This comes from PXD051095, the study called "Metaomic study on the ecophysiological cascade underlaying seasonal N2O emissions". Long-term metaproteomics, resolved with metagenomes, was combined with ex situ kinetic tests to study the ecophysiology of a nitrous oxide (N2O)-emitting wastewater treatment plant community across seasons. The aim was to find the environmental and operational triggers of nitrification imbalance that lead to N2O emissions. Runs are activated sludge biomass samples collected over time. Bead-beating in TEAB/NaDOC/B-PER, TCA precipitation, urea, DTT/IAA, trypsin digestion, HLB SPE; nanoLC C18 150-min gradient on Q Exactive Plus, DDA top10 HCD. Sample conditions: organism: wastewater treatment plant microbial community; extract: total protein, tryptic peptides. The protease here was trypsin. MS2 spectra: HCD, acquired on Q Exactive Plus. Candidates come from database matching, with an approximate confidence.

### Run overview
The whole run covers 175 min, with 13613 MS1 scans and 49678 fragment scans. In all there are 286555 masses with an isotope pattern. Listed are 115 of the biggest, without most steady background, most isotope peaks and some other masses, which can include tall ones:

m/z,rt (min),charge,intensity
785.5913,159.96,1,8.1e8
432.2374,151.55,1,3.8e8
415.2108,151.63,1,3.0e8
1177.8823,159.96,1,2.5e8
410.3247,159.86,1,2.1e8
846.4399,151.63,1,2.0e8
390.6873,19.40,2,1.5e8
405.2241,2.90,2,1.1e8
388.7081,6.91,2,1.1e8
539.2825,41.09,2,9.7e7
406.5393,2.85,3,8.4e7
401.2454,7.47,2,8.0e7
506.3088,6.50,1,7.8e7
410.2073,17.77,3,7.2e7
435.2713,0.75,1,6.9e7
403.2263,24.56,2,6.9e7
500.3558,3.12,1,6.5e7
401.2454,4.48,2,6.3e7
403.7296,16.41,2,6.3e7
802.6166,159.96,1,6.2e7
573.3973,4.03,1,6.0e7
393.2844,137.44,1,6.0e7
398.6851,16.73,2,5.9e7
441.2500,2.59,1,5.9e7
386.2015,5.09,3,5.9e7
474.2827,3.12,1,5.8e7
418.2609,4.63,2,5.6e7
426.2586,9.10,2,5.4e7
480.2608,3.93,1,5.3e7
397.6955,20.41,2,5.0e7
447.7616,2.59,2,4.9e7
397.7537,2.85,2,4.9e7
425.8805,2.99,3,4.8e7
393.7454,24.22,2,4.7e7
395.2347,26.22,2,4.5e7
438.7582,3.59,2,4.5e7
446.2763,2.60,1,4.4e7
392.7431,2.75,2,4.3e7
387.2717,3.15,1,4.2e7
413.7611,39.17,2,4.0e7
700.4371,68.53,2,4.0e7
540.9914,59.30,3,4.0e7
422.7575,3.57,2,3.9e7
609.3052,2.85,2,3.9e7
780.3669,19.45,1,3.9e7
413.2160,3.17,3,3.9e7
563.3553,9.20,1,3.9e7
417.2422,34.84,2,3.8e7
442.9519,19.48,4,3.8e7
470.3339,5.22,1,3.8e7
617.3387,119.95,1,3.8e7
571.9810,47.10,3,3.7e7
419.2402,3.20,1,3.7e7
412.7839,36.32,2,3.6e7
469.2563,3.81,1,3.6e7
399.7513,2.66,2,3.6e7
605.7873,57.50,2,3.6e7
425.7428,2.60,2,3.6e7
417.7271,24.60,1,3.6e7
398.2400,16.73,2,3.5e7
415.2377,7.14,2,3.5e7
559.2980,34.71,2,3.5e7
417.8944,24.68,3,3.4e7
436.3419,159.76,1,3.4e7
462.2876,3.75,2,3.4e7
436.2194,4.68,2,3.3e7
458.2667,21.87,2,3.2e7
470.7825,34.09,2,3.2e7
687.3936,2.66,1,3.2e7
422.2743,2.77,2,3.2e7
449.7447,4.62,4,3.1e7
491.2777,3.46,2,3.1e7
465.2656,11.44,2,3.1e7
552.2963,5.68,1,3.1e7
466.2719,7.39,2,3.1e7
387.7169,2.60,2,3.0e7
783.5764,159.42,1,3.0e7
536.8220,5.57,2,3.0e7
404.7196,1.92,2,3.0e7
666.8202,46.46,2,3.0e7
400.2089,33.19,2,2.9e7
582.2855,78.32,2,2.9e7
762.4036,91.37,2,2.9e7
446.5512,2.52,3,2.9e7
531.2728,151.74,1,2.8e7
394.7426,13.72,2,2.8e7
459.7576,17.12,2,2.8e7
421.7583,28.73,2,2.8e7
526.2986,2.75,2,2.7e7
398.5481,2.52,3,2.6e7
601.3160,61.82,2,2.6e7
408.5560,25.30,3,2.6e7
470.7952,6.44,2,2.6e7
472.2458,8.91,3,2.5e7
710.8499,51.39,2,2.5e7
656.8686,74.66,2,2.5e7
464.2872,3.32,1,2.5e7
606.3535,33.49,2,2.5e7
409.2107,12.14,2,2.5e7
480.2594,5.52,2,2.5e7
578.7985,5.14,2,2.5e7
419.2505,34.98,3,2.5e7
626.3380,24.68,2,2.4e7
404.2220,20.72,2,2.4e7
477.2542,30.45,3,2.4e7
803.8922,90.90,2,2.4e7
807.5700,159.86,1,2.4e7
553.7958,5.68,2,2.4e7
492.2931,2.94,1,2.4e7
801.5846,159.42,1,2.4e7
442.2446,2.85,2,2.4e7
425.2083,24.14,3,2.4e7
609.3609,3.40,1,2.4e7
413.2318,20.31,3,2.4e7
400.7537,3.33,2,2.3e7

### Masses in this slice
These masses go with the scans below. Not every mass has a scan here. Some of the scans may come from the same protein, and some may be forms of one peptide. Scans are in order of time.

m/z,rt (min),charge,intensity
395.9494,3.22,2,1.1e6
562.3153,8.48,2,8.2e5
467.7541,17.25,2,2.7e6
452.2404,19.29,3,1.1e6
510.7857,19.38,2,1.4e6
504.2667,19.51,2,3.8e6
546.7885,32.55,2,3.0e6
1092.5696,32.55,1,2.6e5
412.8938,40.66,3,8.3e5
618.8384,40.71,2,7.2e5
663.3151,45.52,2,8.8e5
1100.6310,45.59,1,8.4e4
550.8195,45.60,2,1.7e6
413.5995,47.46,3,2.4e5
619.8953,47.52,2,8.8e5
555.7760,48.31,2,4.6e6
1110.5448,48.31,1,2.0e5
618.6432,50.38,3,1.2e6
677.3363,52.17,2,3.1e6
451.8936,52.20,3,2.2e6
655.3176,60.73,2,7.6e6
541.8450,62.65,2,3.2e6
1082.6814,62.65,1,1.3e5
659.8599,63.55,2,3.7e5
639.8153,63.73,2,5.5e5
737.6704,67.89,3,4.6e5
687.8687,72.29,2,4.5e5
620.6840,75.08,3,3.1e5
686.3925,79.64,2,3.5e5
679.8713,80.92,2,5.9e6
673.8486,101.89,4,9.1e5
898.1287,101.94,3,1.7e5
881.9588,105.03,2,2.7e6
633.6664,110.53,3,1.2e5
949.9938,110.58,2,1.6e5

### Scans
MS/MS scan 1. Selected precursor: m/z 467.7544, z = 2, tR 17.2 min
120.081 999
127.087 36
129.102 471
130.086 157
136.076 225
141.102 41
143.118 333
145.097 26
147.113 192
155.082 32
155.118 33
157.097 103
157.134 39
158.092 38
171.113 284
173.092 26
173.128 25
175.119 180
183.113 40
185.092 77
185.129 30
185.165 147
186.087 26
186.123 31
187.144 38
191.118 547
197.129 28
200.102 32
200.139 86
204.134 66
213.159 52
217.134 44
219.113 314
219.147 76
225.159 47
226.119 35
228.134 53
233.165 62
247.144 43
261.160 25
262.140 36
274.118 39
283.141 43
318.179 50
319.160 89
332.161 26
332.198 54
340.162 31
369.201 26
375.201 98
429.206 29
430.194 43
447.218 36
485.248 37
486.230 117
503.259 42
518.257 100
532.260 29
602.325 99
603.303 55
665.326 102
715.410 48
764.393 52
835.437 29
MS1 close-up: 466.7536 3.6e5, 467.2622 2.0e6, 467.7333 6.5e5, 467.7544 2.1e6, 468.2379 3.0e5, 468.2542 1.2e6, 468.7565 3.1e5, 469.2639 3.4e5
Matched peaks: 120.081 Imm-F | 129.102 y1-H2O | 143.118 a2 | 171.113 b2 | 147.113 y1 | 130.086 y1-NH3 | 665.326 y6 | 518.257 y5 | 319.160 y3 | 764.393 y7 | 318.179 internal AVF | 430.194 y4-NH3 | 447.218 y4 | 262.140 y2 | 835.437 y8 | 429.206 y4-H2O
Candidates:
#1 VAVFAQGDK 99%

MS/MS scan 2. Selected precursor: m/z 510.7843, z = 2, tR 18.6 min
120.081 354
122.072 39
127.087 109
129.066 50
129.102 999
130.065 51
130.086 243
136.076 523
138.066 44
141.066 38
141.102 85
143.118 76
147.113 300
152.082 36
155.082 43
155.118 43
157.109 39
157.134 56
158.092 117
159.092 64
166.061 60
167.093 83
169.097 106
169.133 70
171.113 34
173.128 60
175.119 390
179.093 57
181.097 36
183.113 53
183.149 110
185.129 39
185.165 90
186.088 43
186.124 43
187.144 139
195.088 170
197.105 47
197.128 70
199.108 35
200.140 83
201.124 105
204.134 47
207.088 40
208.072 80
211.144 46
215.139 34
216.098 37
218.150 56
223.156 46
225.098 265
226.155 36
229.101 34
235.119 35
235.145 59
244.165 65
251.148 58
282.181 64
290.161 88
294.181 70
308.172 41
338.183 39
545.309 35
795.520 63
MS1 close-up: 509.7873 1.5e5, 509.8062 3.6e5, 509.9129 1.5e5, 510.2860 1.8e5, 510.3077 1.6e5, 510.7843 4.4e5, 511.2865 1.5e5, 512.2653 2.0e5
Matched peaks: 129.102 y1-H2O | 147.113 y1 | 130.086 y1-NH3 | 195.088 b2 | 201.124 y2-NH3 | 290.161 b3-H2O | 167.093 a2 | 200.140 y2-H2O | 218.150 y2 | 308.172 b3 | 545.309 y5
Candidates:
#1 HGLPAPMVAK 90%

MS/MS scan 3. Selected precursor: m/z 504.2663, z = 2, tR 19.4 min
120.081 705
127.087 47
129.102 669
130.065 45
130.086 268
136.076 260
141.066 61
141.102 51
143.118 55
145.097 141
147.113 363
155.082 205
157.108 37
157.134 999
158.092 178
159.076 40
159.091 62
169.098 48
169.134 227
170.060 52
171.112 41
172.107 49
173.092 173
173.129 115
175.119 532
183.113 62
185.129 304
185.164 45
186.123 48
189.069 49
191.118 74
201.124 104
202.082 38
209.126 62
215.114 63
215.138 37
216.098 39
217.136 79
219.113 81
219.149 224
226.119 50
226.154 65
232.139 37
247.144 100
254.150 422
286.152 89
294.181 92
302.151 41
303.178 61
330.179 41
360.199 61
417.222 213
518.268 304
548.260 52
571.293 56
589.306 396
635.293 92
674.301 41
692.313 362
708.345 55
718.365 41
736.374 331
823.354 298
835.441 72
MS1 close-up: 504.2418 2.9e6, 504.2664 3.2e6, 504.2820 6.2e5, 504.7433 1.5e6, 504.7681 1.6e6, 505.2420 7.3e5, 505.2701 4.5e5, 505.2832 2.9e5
Matched peaks: 120.081 Imm-F | 175.119 y1 | 254.150 b3-H2O | 589.306 y7 | 736.374 y8 | 518.268 y6 | 219.149 internal VF-CO | 417.222 y5 | 155.082 b2-H2O | 158.092 y1-NH3 | 173.092 b2 | 145.097 a2 | 173.129 internal TV-CO | 201.124 internal TV | 247.144 internal VF | 286.152 y3-NH3 | 219.113 internal FA | 191.118 internal FA-CO | 835.441 y9 | 215.114 y2-NH3 | 183.113 internal TV-H2O | 360.199 y4 | 303.178 y3 | 141.066 internal TG-H2O | 571.293 y7-H2O | 718.365 y8-H2O | 159.076 internal TG | 216.098 internal TGG | 157.108 y1-H2O | 232.139 y2
Candidates:
#1 ATVFATGGAGR 99%

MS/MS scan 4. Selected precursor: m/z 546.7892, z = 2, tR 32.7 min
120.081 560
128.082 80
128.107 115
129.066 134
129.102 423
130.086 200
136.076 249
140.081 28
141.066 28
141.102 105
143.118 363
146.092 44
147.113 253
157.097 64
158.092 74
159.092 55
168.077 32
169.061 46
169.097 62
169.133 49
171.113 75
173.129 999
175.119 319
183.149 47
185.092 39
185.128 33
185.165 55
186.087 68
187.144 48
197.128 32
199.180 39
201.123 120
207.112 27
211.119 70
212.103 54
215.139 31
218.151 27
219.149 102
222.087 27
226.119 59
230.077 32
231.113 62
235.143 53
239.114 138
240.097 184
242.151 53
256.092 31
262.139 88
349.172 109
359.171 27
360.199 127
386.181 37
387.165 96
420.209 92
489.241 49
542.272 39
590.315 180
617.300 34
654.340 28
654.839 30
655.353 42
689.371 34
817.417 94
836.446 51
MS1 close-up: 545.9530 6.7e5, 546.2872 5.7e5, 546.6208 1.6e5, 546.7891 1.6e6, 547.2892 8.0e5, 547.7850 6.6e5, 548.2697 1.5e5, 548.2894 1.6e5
Matched peaks: 120.081 Imm-F | 129.102 y1-H2O | 147.113 y1 | 130.086 y1-NH3 | 240.097 b2-NH3 | 590.315 y6 | 239.114 b2-H2O | 349.172 y3 | 387.165 b3-NH3 | 420.209 y4 | 262.139 y2 | 242.151 internal GLA | 836.446 y8 | 655.353 b6-H2O | 542.272 b5-H2O | 386.181 b3-H2O
Candidates:
#1 QQFVGLASDK 99%

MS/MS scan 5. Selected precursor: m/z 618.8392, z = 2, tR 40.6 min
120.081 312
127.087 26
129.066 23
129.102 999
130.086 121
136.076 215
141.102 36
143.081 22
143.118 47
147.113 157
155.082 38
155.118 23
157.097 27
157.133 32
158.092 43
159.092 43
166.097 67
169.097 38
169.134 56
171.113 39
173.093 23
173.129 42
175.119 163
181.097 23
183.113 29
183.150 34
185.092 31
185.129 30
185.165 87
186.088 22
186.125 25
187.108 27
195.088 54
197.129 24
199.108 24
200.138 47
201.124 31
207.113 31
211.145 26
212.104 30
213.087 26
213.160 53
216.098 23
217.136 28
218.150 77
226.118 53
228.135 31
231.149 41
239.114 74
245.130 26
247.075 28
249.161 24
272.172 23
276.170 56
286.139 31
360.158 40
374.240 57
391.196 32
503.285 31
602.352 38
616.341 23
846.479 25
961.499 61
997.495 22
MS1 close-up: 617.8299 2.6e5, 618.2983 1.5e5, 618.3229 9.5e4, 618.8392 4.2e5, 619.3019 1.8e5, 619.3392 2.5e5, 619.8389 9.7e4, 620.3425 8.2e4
Matched peaks: 129.102 y1-H2O | 120.081 Imm-F | 147.113 y1 | 130.086 y1-NH3 | 218.150 y2 | 961.499 y9 | 374.240 y4 | 276.170 b2 | 200.138 y2-H2O | 360.158 internal DML | 602.352 y6 | 391.196 b3 | 286.139 internal VEG | 503.285 y5 | 228.135 internal GVA | 201.124 y2-NH3 | 846.479 y8
Candidates:
#1 FKDMLVEGVAK 90%

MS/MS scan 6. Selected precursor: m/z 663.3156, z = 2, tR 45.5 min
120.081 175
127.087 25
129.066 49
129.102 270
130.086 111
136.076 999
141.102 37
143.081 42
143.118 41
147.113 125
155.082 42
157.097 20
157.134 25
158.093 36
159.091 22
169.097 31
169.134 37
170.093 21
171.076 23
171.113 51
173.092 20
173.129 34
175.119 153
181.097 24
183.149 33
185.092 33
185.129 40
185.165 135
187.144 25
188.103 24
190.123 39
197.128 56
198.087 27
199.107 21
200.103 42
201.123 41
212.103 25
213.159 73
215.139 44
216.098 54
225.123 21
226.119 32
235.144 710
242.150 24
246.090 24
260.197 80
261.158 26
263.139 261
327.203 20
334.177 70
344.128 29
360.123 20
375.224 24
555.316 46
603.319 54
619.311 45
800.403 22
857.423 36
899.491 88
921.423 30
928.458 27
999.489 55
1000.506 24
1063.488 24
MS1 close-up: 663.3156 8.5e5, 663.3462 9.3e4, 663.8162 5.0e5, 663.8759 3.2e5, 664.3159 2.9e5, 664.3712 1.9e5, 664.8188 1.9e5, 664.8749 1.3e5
Matched peaks: 136.076 Imm-Y | 235.144 a2 | 129.102 y1-H2O | 263.139 b2 | 147.113 y1 | 130.086 y1-NH3 | 260.197 y2 | 334.177 b3 | 999.489 y10-CH4SO | 603.319 y5 | 171.113 internal VA | 129.066 internal AG | 200.103 internal AAG | 143.081 internal AA | 143.118 internal VA-CO | 857.423 y8-CH4SO | 921.423 y8 | 344.128 internal PMD | 928.458 y9-CH4SO | 212.103 internal NP | 1063.488 y10 | 375.224 y3 | 242.150 internal VAA
Candidates:
#1 YVAAGM[Oxidation]NPMDLK 65%
#2 YVAAGMNPM[Oxidation]DLK 35%
The fragments leave the site open.

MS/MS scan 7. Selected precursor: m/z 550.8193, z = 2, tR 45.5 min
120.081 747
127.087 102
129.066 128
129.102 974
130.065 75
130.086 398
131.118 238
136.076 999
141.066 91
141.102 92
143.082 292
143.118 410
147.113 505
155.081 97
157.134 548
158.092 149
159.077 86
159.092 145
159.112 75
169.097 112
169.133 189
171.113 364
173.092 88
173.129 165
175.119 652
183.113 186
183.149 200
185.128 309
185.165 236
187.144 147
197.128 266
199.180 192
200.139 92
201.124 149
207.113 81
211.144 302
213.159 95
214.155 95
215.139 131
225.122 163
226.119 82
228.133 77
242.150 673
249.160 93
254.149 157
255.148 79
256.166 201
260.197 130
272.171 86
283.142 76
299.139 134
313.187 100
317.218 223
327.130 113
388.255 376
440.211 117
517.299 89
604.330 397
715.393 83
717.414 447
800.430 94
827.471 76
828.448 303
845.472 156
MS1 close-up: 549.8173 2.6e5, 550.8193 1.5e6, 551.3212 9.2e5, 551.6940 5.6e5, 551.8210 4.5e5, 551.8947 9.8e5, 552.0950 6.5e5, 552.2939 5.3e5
Matched peaks: 129.102 y1-H2O | 242.150 internal AGL | 147.113 y1 | 717.414 y7 | 130.086 y1-NH3 | 604.330 y6 | 388.255 y4 | 828.448 y8-NH3 | 143.082 b2 | 317.218 y3 | 256.166 b3 | 845.472 y8 | 260.197 y2 | 313.187 internal AIQ | 517.299 y5
Candidates:
#1 AAIQLSEAGLK 85%
#2 AALQLSEAGLK 15%
These differ only by I and L, which have the same mass.

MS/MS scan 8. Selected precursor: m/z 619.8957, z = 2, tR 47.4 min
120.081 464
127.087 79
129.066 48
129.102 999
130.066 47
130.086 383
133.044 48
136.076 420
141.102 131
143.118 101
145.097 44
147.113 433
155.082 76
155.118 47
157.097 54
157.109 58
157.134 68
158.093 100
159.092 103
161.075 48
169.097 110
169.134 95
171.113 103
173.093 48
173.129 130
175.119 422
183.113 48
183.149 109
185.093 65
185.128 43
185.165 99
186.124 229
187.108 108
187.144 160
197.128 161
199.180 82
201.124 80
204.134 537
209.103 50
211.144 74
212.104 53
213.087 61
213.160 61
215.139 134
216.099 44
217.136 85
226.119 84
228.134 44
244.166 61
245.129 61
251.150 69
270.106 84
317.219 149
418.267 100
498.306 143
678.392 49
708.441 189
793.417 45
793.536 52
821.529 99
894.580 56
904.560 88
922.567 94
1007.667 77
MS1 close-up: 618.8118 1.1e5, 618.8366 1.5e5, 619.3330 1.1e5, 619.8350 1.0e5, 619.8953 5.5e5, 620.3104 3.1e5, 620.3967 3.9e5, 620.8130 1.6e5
Matched peaks: 129.102 y1-H2O | 204.134 y2 | 147.113 y1 | 130.086 y1-NH3 | 186.124 y2-H2O | 708.441 b6 | 317.219 y3 | 498.306 b4 | 187.108 y2-NH3 | 418.267 y4 | 821.529 b7 | 922.567 b8 | 904.560 b8-H2O | 894.580 a8 | 793.536 a7
Candidates:
#1 RVIEPIITLGK 99%

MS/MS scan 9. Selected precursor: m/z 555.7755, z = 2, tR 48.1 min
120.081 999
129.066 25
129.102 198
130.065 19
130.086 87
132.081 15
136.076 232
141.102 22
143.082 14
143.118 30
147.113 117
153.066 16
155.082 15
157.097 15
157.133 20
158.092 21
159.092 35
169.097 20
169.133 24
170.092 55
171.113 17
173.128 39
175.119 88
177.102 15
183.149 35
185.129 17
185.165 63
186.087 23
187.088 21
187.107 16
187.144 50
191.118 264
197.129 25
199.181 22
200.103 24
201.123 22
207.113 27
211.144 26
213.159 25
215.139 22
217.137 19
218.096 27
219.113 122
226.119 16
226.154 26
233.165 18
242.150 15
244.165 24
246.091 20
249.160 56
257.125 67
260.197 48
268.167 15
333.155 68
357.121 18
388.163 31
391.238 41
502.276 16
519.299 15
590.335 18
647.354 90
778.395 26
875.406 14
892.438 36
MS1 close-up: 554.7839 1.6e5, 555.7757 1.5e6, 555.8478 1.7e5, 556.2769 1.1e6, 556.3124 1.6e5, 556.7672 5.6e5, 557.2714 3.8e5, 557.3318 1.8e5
Matched peaks: 120.081 Imm-F | 191.118 a2 | 129.102 y1-H2O | 219.113 b2 | 147.113 y1 | 647.354 y6 | 130.086 y1-NH3 | 333.155 b3 | 257.125 internal GAQ | 260.197 y2 | 391.238 y3 | 892.438 y8 | 388.163 internal MGAQ | 218.096 internal NM-CO | 778.395 y7 | 129.066 internal GA | 200.103 internal AQ | 186.087 internal AN | 158.092 internal AN-CO | 246.091 internal NM | 590.335 y5 | 519.299 y4 | 875.406 y8-NH3
Candidates:
#1 FANMGAQMLK 99%

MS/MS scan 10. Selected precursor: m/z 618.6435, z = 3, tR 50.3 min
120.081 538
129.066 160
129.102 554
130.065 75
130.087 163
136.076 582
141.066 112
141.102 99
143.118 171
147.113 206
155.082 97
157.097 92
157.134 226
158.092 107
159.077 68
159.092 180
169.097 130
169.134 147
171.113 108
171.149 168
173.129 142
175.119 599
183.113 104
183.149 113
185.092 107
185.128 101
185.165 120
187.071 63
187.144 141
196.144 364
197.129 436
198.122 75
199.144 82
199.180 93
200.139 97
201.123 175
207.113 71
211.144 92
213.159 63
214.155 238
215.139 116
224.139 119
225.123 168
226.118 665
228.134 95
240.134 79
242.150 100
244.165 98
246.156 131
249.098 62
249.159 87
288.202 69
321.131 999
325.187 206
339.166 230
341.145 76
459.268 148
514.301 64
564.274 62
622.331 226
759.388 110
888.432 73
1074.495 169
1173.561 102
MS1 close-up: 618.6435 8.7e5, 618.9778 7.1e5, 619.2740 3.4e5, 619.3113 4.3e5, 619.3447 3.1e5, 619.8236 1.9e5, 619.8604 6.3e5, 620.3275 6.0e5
Matched peaks: 175.119 y1 | 136.076 Imm-Y | 214.155 a2 | 339.166 b3-H2O | 622.331 y5 | 325.187 internal PQV | 1074.495 y9 | 225.123 b2-NH3 | 459.268 y4 | 246.156 y2 | 224.139 b2-H2O | 759.388 y6 | 158.092 y1-NH3 | 1173.561 y10 | 242.150 b2 | 341.145 internal DPQ | 888.432 y7 | 564.274 b5-H2O
Candidates:
#1 QLDPQVVGEEHYNVAR 99%

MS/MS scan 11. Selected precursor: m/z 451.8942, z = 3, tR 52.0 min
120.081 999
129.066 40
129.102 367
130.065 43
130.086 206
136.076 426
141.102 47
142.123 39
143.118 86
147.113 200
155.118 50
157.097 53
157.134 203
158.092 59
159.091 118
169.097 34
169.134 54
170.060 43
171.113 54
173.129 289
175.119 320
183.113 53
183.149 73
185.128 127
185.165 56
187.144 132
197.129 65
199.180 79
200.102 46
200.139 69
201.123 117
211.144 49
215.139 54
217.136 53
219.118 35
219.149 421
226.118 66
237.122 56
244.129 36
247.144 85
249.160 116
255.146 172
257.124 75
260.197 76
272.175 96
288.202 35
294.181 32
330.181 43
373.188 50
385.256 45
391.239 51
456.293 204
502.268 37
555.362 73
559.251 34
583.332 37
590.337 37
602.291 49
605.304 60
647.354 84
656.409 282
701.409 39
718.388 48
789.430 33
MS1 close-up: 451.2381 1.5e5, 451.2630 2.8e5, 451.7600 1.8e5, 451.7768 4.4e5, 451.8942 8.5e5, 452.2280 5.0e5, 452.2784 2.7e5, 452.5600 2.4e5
Against scan 9, the neutral mass is about 243.12 Da heavier. Shared peaks include that scan's y1, y2, y3, y5 and y6.
Matched peaks: 120.081 Imm-F | 129.102 y1-H2O | 130.086 y1-NH3 | 147.113 y1 | 647.354 y6 | 260.197 y2 | 257.124 internal GAQ | 226.118 b2-H2O | 391.239 y3 | 373.188 b3-H2O | 590.337 y5 | 502.268 y4-NH3 | 244.129 b2 | 559.251 b5-NH3
Candidates:
#1 DKFANMGAQMLK 99%

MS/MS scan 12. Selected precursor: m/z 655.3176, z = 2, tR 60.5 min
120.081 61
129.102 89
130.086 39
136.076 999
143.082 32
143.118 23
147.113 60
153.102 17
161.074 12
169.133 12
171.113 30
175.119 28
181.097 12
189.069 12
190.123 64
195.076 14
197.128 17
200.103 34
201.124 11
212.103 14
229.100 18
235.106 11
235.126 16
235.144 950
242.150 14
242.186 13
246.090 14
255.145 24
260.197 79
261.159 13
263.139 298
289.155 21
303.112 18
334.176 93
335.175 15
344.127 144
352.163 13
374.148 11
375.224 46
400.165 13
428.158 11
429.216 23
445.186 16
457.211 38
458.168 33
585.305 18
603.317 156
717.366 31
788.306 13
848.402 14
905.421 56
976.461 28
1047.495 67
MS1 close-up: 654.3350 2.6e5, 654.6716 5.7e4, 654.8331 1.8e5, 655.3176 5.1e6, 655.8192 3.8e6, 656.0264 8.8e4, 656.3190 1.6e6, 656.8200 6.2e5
Matched peaks: 136.076 Imm-Y | 235.144 a2 | 263.139 b2 | 603.317 y5 | 344.127 internal PMD | 334.176 b3 | 129.102 y1-H2O | 260.197 y2 | 1047.495 y10 | 147.113 y1 | 905.421 y8 | 375.224 y3 | 130.086 y1-NH3 | 457.211 internal PMDL | 200.103 internal AAG | 458.168 internal NPMD | 143.082 internal AA | 717.366 y6 | 171.113 internal VA | 976.461 y9 | 143.118 internal VA-CO | 585.305 y5-H2O | 229.100 internal PM | 303.112 internal GMN | 212.103 internal NP | 242.150 internal VAA | 246.090 internal MN | 848.402 y7 | 400.165 internal GMNP | 242.186 y2-H2O | 161.074 internal GM-CO | 189.069 internal GM | 374.148 internal AGMN
Candidates:
#1 YVAAGMNPMDLK 99%

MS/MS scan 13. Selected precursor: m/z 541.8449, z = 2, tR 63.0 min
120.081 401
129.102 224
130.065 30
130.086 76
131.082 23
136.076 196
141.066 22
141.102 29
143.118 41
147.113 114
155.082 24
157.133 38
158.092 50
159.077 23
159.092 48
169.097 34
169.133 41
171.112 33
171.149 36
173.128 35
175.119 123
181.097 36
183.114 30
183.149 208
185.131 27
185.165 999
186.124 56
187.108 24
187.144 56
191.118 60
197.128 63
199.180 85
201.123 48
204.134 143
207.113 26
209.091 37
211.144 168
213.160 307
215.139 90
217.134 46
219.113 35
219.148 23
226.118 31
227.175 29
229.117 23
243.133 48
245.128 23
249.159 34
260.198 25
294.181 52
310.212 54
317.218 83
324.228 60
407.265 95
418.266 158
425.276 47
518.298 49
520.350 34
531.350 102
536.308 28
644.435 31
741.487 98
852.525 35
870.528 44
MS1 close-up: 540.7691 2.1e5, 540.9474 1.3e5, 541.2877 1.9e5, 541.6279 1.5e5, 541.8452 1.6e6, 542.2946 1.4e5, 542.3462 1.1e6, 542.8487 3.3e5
Against scan 8, this peptide measures about 156.10 Da lighter. The peaks in common include that scan's y1, y2, y3 and y4.
Matched peaks: 185.165 a2 | 213.160 b2 | 129.102 y1-H2O | 183.149 internal PI-CO | 211.144 internal PI | 418.266 y4 | 204.134 y2 | 147.113 y1 | 531.350 y5 | 741.487 y7 | 215.139 internal IT | 199.180 internal II-CO | 317.218 y3 | 130.086 y1-NH3 | 197.128 internal IT-H2O | 324.228 internal PII | 186.124 y2-H2O | 187.144 internal IT-CO | 243.133 internal IE | 425.276 internal PIIT | 870.528 y8 | 143.118 internal LG-CO | 852.525 y8-H2O | 171.112 internal LG | 644.435 y6 | 227.175 internal II | 187.108 y2-NH3
Candidates:
#1 VIEPIITLGK 99%

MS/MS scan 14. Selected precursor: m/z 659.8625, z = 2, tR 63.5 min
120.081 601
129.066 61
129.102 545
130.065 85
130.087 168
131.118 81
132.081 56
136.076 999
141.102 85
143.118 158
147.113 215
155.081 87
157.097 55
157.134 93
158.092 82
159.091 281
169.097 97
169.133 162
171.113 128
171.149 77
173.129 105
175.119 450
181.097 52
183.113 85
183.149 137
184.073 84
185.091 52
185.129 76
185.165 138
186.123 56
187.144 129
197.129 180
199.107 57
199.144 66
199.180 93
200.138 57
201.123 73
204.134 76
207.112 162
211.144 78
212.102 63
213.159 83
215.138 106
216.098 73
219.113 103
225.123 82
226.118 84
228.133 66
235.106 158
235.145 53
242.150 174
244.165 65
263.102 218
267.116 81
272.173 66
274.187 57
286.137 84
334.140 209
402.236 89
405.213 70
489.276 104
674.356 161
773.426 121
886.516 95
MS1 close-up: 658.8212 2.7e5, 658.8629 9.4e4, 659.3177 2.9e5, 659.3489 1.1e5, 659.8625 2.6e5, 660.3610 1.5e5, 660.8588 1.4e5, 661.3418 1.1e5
Matched peaks: 120.081 Imm-F | 175.119 y1 | 263.102 b2 | 334.140 b3 | 674.356 y8 | 235.106 a2 | 773.426 b8 | 489.276 y5 | 886.516 y10 | 286.137 internal DAV | 158.092 y1-NH3 | 228.133 internal VGA
Candidates:
#1 FDAVIVGAGGSGLR 99%

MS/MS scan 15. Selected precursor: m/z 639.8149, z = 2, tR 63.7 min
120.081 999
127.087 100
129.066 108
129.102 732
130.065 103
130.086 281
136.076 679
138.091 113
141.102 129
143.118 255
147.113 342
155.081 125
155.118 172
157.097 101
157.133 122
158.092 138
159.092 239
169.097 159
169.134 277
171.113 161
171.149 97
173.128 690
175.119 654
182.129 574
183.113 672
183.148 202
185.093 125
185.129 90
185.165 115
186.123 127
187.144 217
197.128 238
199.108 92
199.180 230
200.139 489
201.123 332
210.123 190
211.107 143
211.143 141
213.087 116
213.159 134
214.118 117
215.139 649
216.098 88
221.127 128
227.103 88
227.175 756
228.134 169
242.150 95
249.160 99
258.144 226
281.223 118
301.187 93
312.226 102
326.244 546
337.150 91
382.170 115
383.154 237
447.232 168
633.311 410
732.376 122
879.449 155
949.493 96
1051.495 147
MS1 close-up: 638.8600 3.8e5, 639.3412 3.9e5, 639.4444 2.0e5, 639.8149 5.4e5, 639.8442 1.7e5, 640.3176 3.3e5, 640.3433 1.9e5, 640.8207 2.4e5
Matched peaks: 120.081 Imm-F | 175.119 y1 | 200.139 a2 | 633.311 y5 | 159.092 Imm-W | 383.154 b4-NH3 | 210.123 b2-H2O | 228.134 b2 | 447.232 y4 | 879.449 y7 | 1051.495 y9 | 211.107 b2-NH3 | 158.092 y1-NH3 | 732.376 y6 | 382.170 b4-H2O
Candidates:
#1 QVGDFVWSNAR 99%

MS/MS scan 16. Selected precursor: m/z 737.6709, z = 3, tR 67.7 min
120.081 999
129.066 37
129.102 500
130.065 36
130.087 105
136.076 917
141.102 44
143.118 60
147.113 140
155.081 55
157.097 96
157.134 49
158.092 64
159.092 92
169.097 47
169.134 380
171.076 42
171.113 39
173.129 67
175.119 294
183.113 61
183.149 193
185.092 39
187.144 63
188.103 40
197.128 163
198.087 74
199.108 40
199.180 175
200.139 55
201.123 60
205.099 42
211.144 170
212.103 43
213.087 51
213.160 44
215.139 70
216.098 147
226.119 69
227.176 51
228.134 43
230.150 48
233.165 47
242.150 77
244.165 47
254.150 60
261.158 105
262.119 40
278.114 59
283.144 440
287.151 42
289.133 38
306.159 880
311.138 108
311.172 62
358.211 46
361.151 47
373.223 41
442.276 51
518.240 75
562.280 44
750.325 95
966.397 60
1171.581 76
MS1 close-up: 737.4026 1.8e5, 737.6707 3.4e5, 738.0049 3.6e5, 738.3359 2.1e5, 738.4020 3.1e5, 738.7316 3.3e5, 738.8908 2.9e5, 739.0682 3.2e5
Matched peaks: 120.081 Imm-F | 136.076 Imm-Y | 306.159 y2 | 129.102 internal VG-CO | 283.144 a2 | 175.119 y1 | 197.128 internal TL-H2O | 216.098 internal NT | 311.138 b2 | 157.097 internal VG | 750.325 y6 | 242.150 internal LQ | 518.240 y4 | 198.087 internal NT-H2O | 215.139 internal TL | 158.092 y1-NH3 | 187.144 internal TL-CO | 966.397 y8 | 278.114 internal YN | 200.139 internal QV-CO | 213.087 internal PD | 228.134 internal QV | 188.103 internal NT-CO | 185.092 internal PD-CO | 289.133 y2-NH3
Candidates:
#1 FYNTLQVGNAHTDTMPDMR 90%

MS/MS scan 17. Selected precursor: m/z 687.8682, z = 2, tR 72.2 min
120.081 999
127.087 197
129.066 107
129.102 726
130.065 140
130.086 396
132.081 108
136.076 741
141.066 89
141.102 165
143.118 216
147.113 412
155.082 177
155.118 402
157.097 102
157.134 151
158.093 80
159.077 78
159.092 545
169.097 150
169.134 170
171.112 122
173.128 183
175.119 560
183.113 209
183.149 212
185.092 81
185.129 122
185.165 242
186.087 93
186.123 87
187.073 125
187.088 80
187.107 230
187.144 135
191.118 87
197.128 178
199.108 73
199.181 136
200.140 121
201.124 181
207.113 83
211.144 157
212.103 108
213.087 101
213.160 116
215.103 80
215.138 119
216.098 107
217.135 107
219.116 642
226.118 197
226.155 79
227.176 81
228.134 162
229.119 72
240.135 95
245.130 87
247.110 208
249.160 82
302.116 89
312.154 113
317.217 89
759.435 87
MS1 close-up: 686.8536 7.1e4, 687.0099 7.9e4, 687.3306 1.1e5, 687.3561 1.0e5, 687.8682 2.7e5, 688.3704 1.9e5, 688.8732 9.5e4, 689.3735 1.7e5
Matched peaks: 129.102 y1-H2O | 219.116 a2 | 147.113 y1 | 130.086 y1-NH3 | 183.113 b2-CH4SO | 247.110 b2 | 312.154 b3-CH4SO | 317.217 y3
Candidates:
#1 M[Oxidation]VEGVNLLADAVK 45%
#2 M[Oxidation]VEGVNILADAVK 45%
These differ only by I and L, which have the same mass.

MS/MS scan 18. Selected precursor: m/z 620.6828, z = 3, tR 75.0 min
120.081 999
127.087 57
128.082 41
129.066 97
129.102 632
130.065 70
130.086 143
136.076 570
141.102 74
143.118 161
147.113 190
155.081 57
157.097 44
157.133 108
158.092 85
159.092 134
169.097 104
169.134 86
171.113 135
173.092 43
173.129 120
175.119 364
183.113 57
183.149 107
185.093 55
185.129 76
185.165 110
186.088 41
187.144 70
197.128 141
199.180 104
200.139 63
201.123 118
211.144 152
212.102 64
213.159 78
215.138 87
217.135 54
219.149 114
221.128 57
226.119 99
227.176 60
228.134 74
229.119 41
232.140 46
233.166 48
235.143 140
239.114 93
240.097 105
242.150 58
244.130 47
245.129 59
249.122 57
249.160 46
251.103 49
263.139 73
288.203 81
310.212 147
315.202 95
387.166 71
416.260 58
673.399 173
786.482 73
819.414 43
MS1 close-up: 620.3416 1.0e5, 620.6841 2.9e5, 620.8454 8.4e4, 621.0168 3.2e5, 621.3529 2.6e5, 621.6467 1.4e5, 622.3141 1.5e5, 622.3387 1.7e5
Matched peaks: 120.081 Imm-F | 175.119 y1 | 673.399 y7 | 240.097 b2-NH3 | 239.114 b2-H2O | 158.092 y1-NH3 | 786.482 y8 | 387.166 b3-NH3 | 416.260 y4 | 242.150 internal GLA | 232.140 y2
Candidates:
#1 QQFVGLASDKLGTVALGR 90%

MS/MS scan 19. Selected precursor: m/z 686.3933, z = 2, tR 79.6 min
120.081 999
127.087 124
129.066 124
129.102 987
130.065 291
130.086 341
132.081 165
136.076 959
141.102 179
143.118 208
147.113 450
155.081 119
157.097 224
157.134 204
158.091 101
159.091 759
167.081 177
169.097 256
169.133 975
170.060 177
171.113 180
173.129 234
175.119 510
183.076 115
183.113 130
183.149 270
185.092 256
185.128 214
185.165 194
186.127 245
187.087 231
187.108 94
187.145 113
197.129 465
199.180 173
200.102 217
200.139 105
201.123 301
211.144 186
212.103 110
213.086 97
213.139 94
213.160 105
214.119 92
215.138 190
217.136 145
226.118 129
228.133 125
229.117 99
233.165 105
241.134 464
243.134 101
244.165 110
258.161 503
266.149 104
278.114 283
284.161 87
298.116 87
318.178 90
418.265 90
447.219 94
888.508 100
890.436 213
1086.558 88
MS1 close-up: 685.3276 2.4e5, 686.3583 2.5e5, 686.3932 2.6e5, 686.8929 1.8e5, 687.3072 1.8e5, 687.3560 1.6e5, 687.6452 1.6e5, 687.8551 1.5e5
Matched peaks: 129.102 y1-H2O | 147.113 y1 | 130.086 y1-NH3 | 201.123 b2 | 173.129 a2 | 183.113 b2-H2O | 888.508 y8 | 418.265 y4
Candidates:
#1 LSPSVDLLETGIK 60%

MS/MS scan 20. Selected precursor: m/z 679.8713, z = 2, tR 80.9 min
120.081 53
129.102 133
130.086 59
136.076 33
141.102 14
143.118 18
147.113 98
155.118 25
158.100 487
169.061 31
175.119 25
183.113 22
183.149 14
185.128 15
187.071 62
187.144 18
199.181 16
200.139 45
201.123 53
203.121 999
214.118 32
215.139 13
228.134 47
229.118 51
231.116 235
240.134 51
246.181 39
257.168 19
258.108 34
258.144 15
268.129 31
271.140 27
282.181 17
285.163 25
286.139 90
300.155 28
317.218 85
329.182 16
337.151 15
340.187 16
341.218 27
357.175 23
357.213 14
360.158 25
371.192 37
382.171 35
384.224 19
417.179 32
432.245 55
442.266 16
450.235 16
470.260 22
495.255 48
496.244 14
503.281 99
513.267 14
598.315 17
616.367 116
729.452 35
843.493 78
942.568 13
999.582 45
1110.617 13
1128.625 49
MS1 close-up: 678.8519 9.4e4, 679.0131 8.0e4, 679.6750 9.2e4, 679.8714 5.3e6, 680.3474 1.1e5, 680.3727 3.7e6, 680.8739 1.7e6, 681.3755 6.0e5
Matched peaks: 203.121 a2 | 231.116 b2 | 129.102 y1-H2O | 616.367 y6 | 503.281 y5 | 147.113 y1 | 286.139 internal VEG | 317.218 y3 | 843.493 y8 | 187.071 internal EG | 130.086 y1-NH3 | 432.245 y4 | 201.123 internal VE-CO | 229.118 internal VE | 1128.625 y11 | 228.134 internal NL | 200.139 internal NL-CO | 999.582 y10 | 246.181 y2 | 371.192 internal LADA | 729.452 y7 | 258.108 internal ADA | 417.179 b4 | 214.118 internal VN | 169.061 internal EG-H2O | 268.129 internal VEG-H2O | 300.155 internal LAD | 271.140 internal GVN | 341.218 internal NLL | 360.158 b3 | 357.175 internal ADAV | 384.224 internal GVNL | 185.128 internal LA | 942.568 y9 | 1110.617 y11-H2O
Candidates:
#1 MVEGVNLLADAVK 50%
#2 MVEGVNILADAVK 50%
These differ only by I and L, which have the same mass.

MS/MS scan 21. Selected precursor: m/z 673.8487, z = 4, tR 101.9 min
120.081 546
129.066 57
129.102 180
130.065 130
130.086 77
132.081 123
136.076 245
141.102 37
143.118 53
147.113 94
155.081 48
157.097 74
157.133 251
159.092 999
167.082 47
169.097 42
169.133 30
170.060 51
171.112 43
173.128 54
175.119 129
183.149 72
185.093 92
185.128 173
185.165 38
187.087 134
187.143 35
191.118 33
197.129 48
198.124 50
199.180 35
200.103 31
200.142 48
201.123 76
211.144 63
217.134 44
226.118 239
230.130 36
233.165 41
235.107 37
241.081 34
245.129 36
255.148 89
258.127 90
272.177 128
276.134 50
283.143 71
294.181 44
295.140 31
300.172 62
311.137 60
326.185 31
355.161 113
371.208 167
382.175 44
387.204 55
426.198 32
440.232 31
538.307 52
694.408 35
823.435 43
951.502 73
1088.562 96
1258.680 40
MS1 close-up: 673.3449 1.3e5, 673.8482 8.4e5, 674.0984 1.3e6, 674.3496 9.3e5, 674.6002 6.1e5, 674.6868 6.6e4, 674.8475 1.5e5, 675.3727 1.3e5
Matched peaks: 159.092 Imm-W | 120.081 Imm-F | 157.133 a2 | 136.076 Imm-Y | 226.118 internal PQ | 129.102 y1-H2O | 185.128 b2 | 371.208 b3 | 272.177 internal WL-CO | 355.161 internal PQE | 1088.562 y8 | 147.113 y1 | 185.093 internal SP | 130.086 y1-NH3 | 201.123 internal LS | 157.097 internal SP-CO | 951.502 y7 | 283.143 internal FY-CO | 300.172 internal WL | 311.137 internal FY | 129.066 internal AG | 387.204 internal WLS | 173.128 internal LS-CO | 143.118 internal AV-CO | 538.307 y4 | 198.124 internal PQ-CO | 276.134 internal GAF | 167.082 internal SP-H2O | 382.175 internal AFY | 217.134 internal PF-CO | 294.181 y2 | 171.112 internal AV | 1258.680 y10 | 235.107 internal YA | 245.129 internal PF | 694.408 y5 | 426.198 internal PQEA | 200.103 internal AGA
Candidates:
#1 LAWLSPQEAGAFYAVHQERPFFK 90%

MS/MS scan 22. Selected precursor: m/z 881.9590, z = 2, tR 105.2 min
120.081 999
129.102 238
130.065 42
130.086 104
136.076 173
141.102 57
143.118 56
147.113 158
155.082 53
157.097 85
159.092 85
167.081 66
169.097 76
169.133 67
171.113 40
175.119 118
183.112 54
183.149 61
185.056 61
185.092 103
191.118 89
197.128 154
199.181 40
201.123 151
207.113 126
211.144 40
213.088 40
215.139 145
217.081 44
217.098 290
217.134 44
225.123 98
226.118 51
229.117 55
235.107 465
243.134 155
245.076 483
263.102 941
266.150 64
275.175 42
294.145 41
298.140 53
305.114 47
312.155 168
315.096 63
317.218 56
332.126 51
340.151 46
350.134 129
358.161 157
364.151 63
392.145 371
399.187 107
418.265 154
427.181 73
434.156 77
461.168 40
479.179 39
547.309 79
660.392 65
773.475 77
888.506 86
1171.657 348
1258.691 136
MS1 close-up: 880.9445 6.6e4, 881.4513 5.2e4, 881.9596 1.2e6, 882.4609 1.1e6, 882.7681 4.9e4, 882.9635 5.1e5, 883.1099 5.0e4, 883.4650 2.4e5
Matched peaks: 120.081 Imm-F | 263.102 b2 | 245.076 internal DE | 235.107 a2 | 392.145 b3 | 1171.657 y11 | 129.102 y1-H2O | 147.113 y1 | 358.161 internal DEL | 243.134 internal EL | 418.265 y4 | 201.123 internal LS | 215.139 internal EL-CO | 1258.691 y12 | 399.187 internal PSVD | 130.086 y1-NH3 | 185.092 internal SP | 225.123 internal EL-H2O | 888.506 y8 | 157.097 internal SP-CO | 547.309 y5 | 773.475 y7 | 167.081 internal SP-H2O | 660.392 y6 | 364.151 a3 | 317.218 y3 | 143.118 internal GI-CO | 229.117 internal DL | 183.112 internal LS-H2O | 340.151 internal DEL-H2O | 217.081 internal DE-CO | 171.113 internal GI
Candidates:
#1 FDELSPSVDLLETGIK 99%

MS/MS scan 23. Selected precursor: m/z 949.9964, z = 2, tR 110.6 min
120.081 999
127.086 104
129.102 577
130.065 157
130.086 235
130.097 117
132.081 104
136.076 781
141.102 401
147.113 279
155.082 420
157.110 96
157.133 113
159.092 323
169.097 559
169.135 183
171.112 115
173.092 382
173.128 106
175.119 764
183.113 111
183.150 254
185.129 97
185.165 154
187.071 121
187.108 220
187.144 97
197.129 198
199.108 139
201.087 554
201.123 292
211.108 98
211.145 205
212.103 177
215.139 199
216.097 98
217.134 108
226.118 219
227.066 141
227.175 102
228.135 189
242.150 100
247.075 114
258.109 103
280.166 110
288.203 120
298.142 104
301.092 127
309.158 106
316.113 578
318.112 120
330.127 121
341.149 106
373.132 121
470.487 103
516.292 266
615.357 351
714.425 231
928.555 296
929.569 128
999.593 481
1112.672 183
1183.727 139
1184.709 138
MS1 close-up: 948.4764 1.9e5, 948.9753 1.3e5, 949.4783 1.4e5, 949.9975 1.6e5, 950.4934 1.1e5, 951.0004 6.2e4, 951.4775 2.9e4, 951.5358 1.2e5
Matched peaks: 175.119 y1 | 316.113 b3 | 201.087 b2 | 999.593 y9 | 173.092 a2 | 615.357 y5 | 928.555 y8 | 516.292 y4 | 714.425 y6 | 1112.672 y10 | 373.132 internal DGEA | 330.127 internal DVD | 288.203 y2 | 258.109 internal GEA | 157.110 y1-H2O
Candidates:
#1 AEDVDGEALATLVVNNIR 99%

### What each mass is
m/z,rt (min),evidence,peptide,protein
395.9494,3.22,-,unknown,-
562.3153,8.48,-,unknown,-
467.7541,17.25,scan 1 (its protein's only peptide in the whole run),VAVFAQGDK,rplA (rests on one peptide)
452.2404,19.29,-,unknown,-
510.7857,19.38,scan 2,HGLPAPMVAK,Plastocyanin-like domain-containing protein (D8P7X5)
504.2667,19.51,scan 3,ATVFATGGAGR,Succinate dehydrogenase flavoprotein subunit (A0A5S4F8V9)
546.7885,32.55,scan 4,QQFVGLASDK,Porin (A0A6A7RR07)
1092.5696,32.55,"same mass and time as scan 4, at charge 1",QQFVGLASDK,Porin (A0A6A7RR07)
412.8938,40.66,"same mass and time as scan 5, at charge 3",FKDMLVEGVAK,a variant or close relative of Succinate dehydrogenase flavoprotein subunit (A0A5S4F8V9)
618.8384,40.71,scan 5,FKDMLVEGVAK,a variant or close relative of Succinate dehydrogenase flavoprotein subunit (A0A5S4F8V9)
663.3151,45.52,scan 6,YVAAGM[Oxidation]NPMDLK (site uncertain),a variant or close relative of groL
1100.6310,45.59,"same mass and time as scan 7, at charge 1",AAIQLSEAGLK,Succinate dehydrogenase flavoprotein subunit (A0A5S4F8V9)
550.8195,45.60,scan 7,AAIQLSEAGLK,Succinate dehydrogenase flavoprotein subunit (A0A5S4F8V9)
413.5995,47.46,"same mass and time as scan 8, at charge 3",RVIEPIITLGK,rplQ
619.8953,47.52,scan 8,RVIEPIITLGK,rplQ
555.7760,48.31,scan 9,FANMGAQMLK,groL
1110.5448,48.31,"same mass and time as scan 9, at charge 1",FANMGAQMLK,groL
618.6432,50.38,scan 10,QLDPQVVGEEHYNVAR,atpD
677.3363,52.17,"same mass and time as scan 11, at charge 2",DKFANMGAQMLK,groL
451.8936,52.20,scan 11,DKFANMGAQMLK,groL
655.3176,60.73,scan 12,YVAAGMNPMDLK,a variant or close relative of groL
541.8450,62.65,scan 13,VIEPIITLGK,rplQ
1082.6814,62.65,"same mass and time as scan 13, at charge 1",VIEPIITLGK,rplQ
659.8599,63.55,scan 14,FDAVIVGAGGSGLR,Succinate dehydrogenase flavoprotein subunit (A0A5S4F8V9)
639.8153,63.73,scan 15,QVGDFVWSNAR,Plastocyanin-like domain-containing protein (D8P7X5)
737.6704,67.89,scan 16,FYNTLQVGNAHTDTMPDMR,Plastocyanin-like domain-containing protein (D8P7X5)
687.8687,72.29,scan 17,M[Oxidation]VEGVNLLADAVK (I or L uncertain),groL
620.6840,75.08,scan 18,QQFVGLASDKLGTVALGR,Porin (A0A6A7RR07)
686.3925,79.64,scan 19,LSPSVDLLETGIK (uncertain),"atpD, if the peptide is right"
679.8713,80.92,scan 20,MVEGVNLLADAVK (I or L uncertain),groL
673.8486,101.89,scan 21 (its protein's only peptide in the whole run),LAWLSPQEAGAFYAVHQERPFFK,ndk (rests on one peptide)
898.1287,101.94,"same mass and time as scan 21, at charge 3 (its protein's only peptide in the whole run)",LAWLSPQEAGAFYAVHQERPFFK,ndk (rests on one peptide)
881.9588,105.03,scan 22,FDELSPSVDLLETGIK,atpD
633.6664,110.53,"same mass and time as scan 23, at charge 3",AEDVDGEALATLVVNNIR,groL
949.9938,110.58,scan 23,AEDVDGEALATLVVNNIR,groL

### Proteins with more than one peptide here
- Scans 2, 15 and 16: 3 peptides of Plastocyanin-like domain-containing protein (NIDE3937, D8P7X5, Nitrospira defluvii). These scans cover residues 543-561, 867-876 and 1586-1596 of its 1645 residues.
- Scans 3, 5, 7 and 14: 4 peptides of Succinate dehydrogenase flavoprotein subunit (ACCUM_3366, A0A5S4F8V9, Candidatus Accumulibacter) or of its close relatives.
- Scans 4 and 18: 2 peptides of Porin (CRU78_04430, A0A6A7RR07, Candidatus Accumulibacter). These scans cover residues 101-118 of its 372 residues.
- Scans 6, 9, 11, 12, 17, 20 and 23: 5 peptides of Chaperonin GroEL (groL, A0ABX1TY80, Candidatus Accumulibacter) or of its close relatives.
- Scans 8 and 13: 2 peptides of Large ribosomal subunit protein bL17 (rplQ, A0A5S4EKZ6, Candidatus Accumulibacter). These scans cover residues 46-56 of its 126 residues.
- Scans 10 and 22: 2 peptides of ATP synthase subunit beta (atpD, A0A5S4ENN3, Candidatus Accumulibacter). These scans cover residues 123-138 and 350-365 of its 466 residues. Scan 19 may belong here too.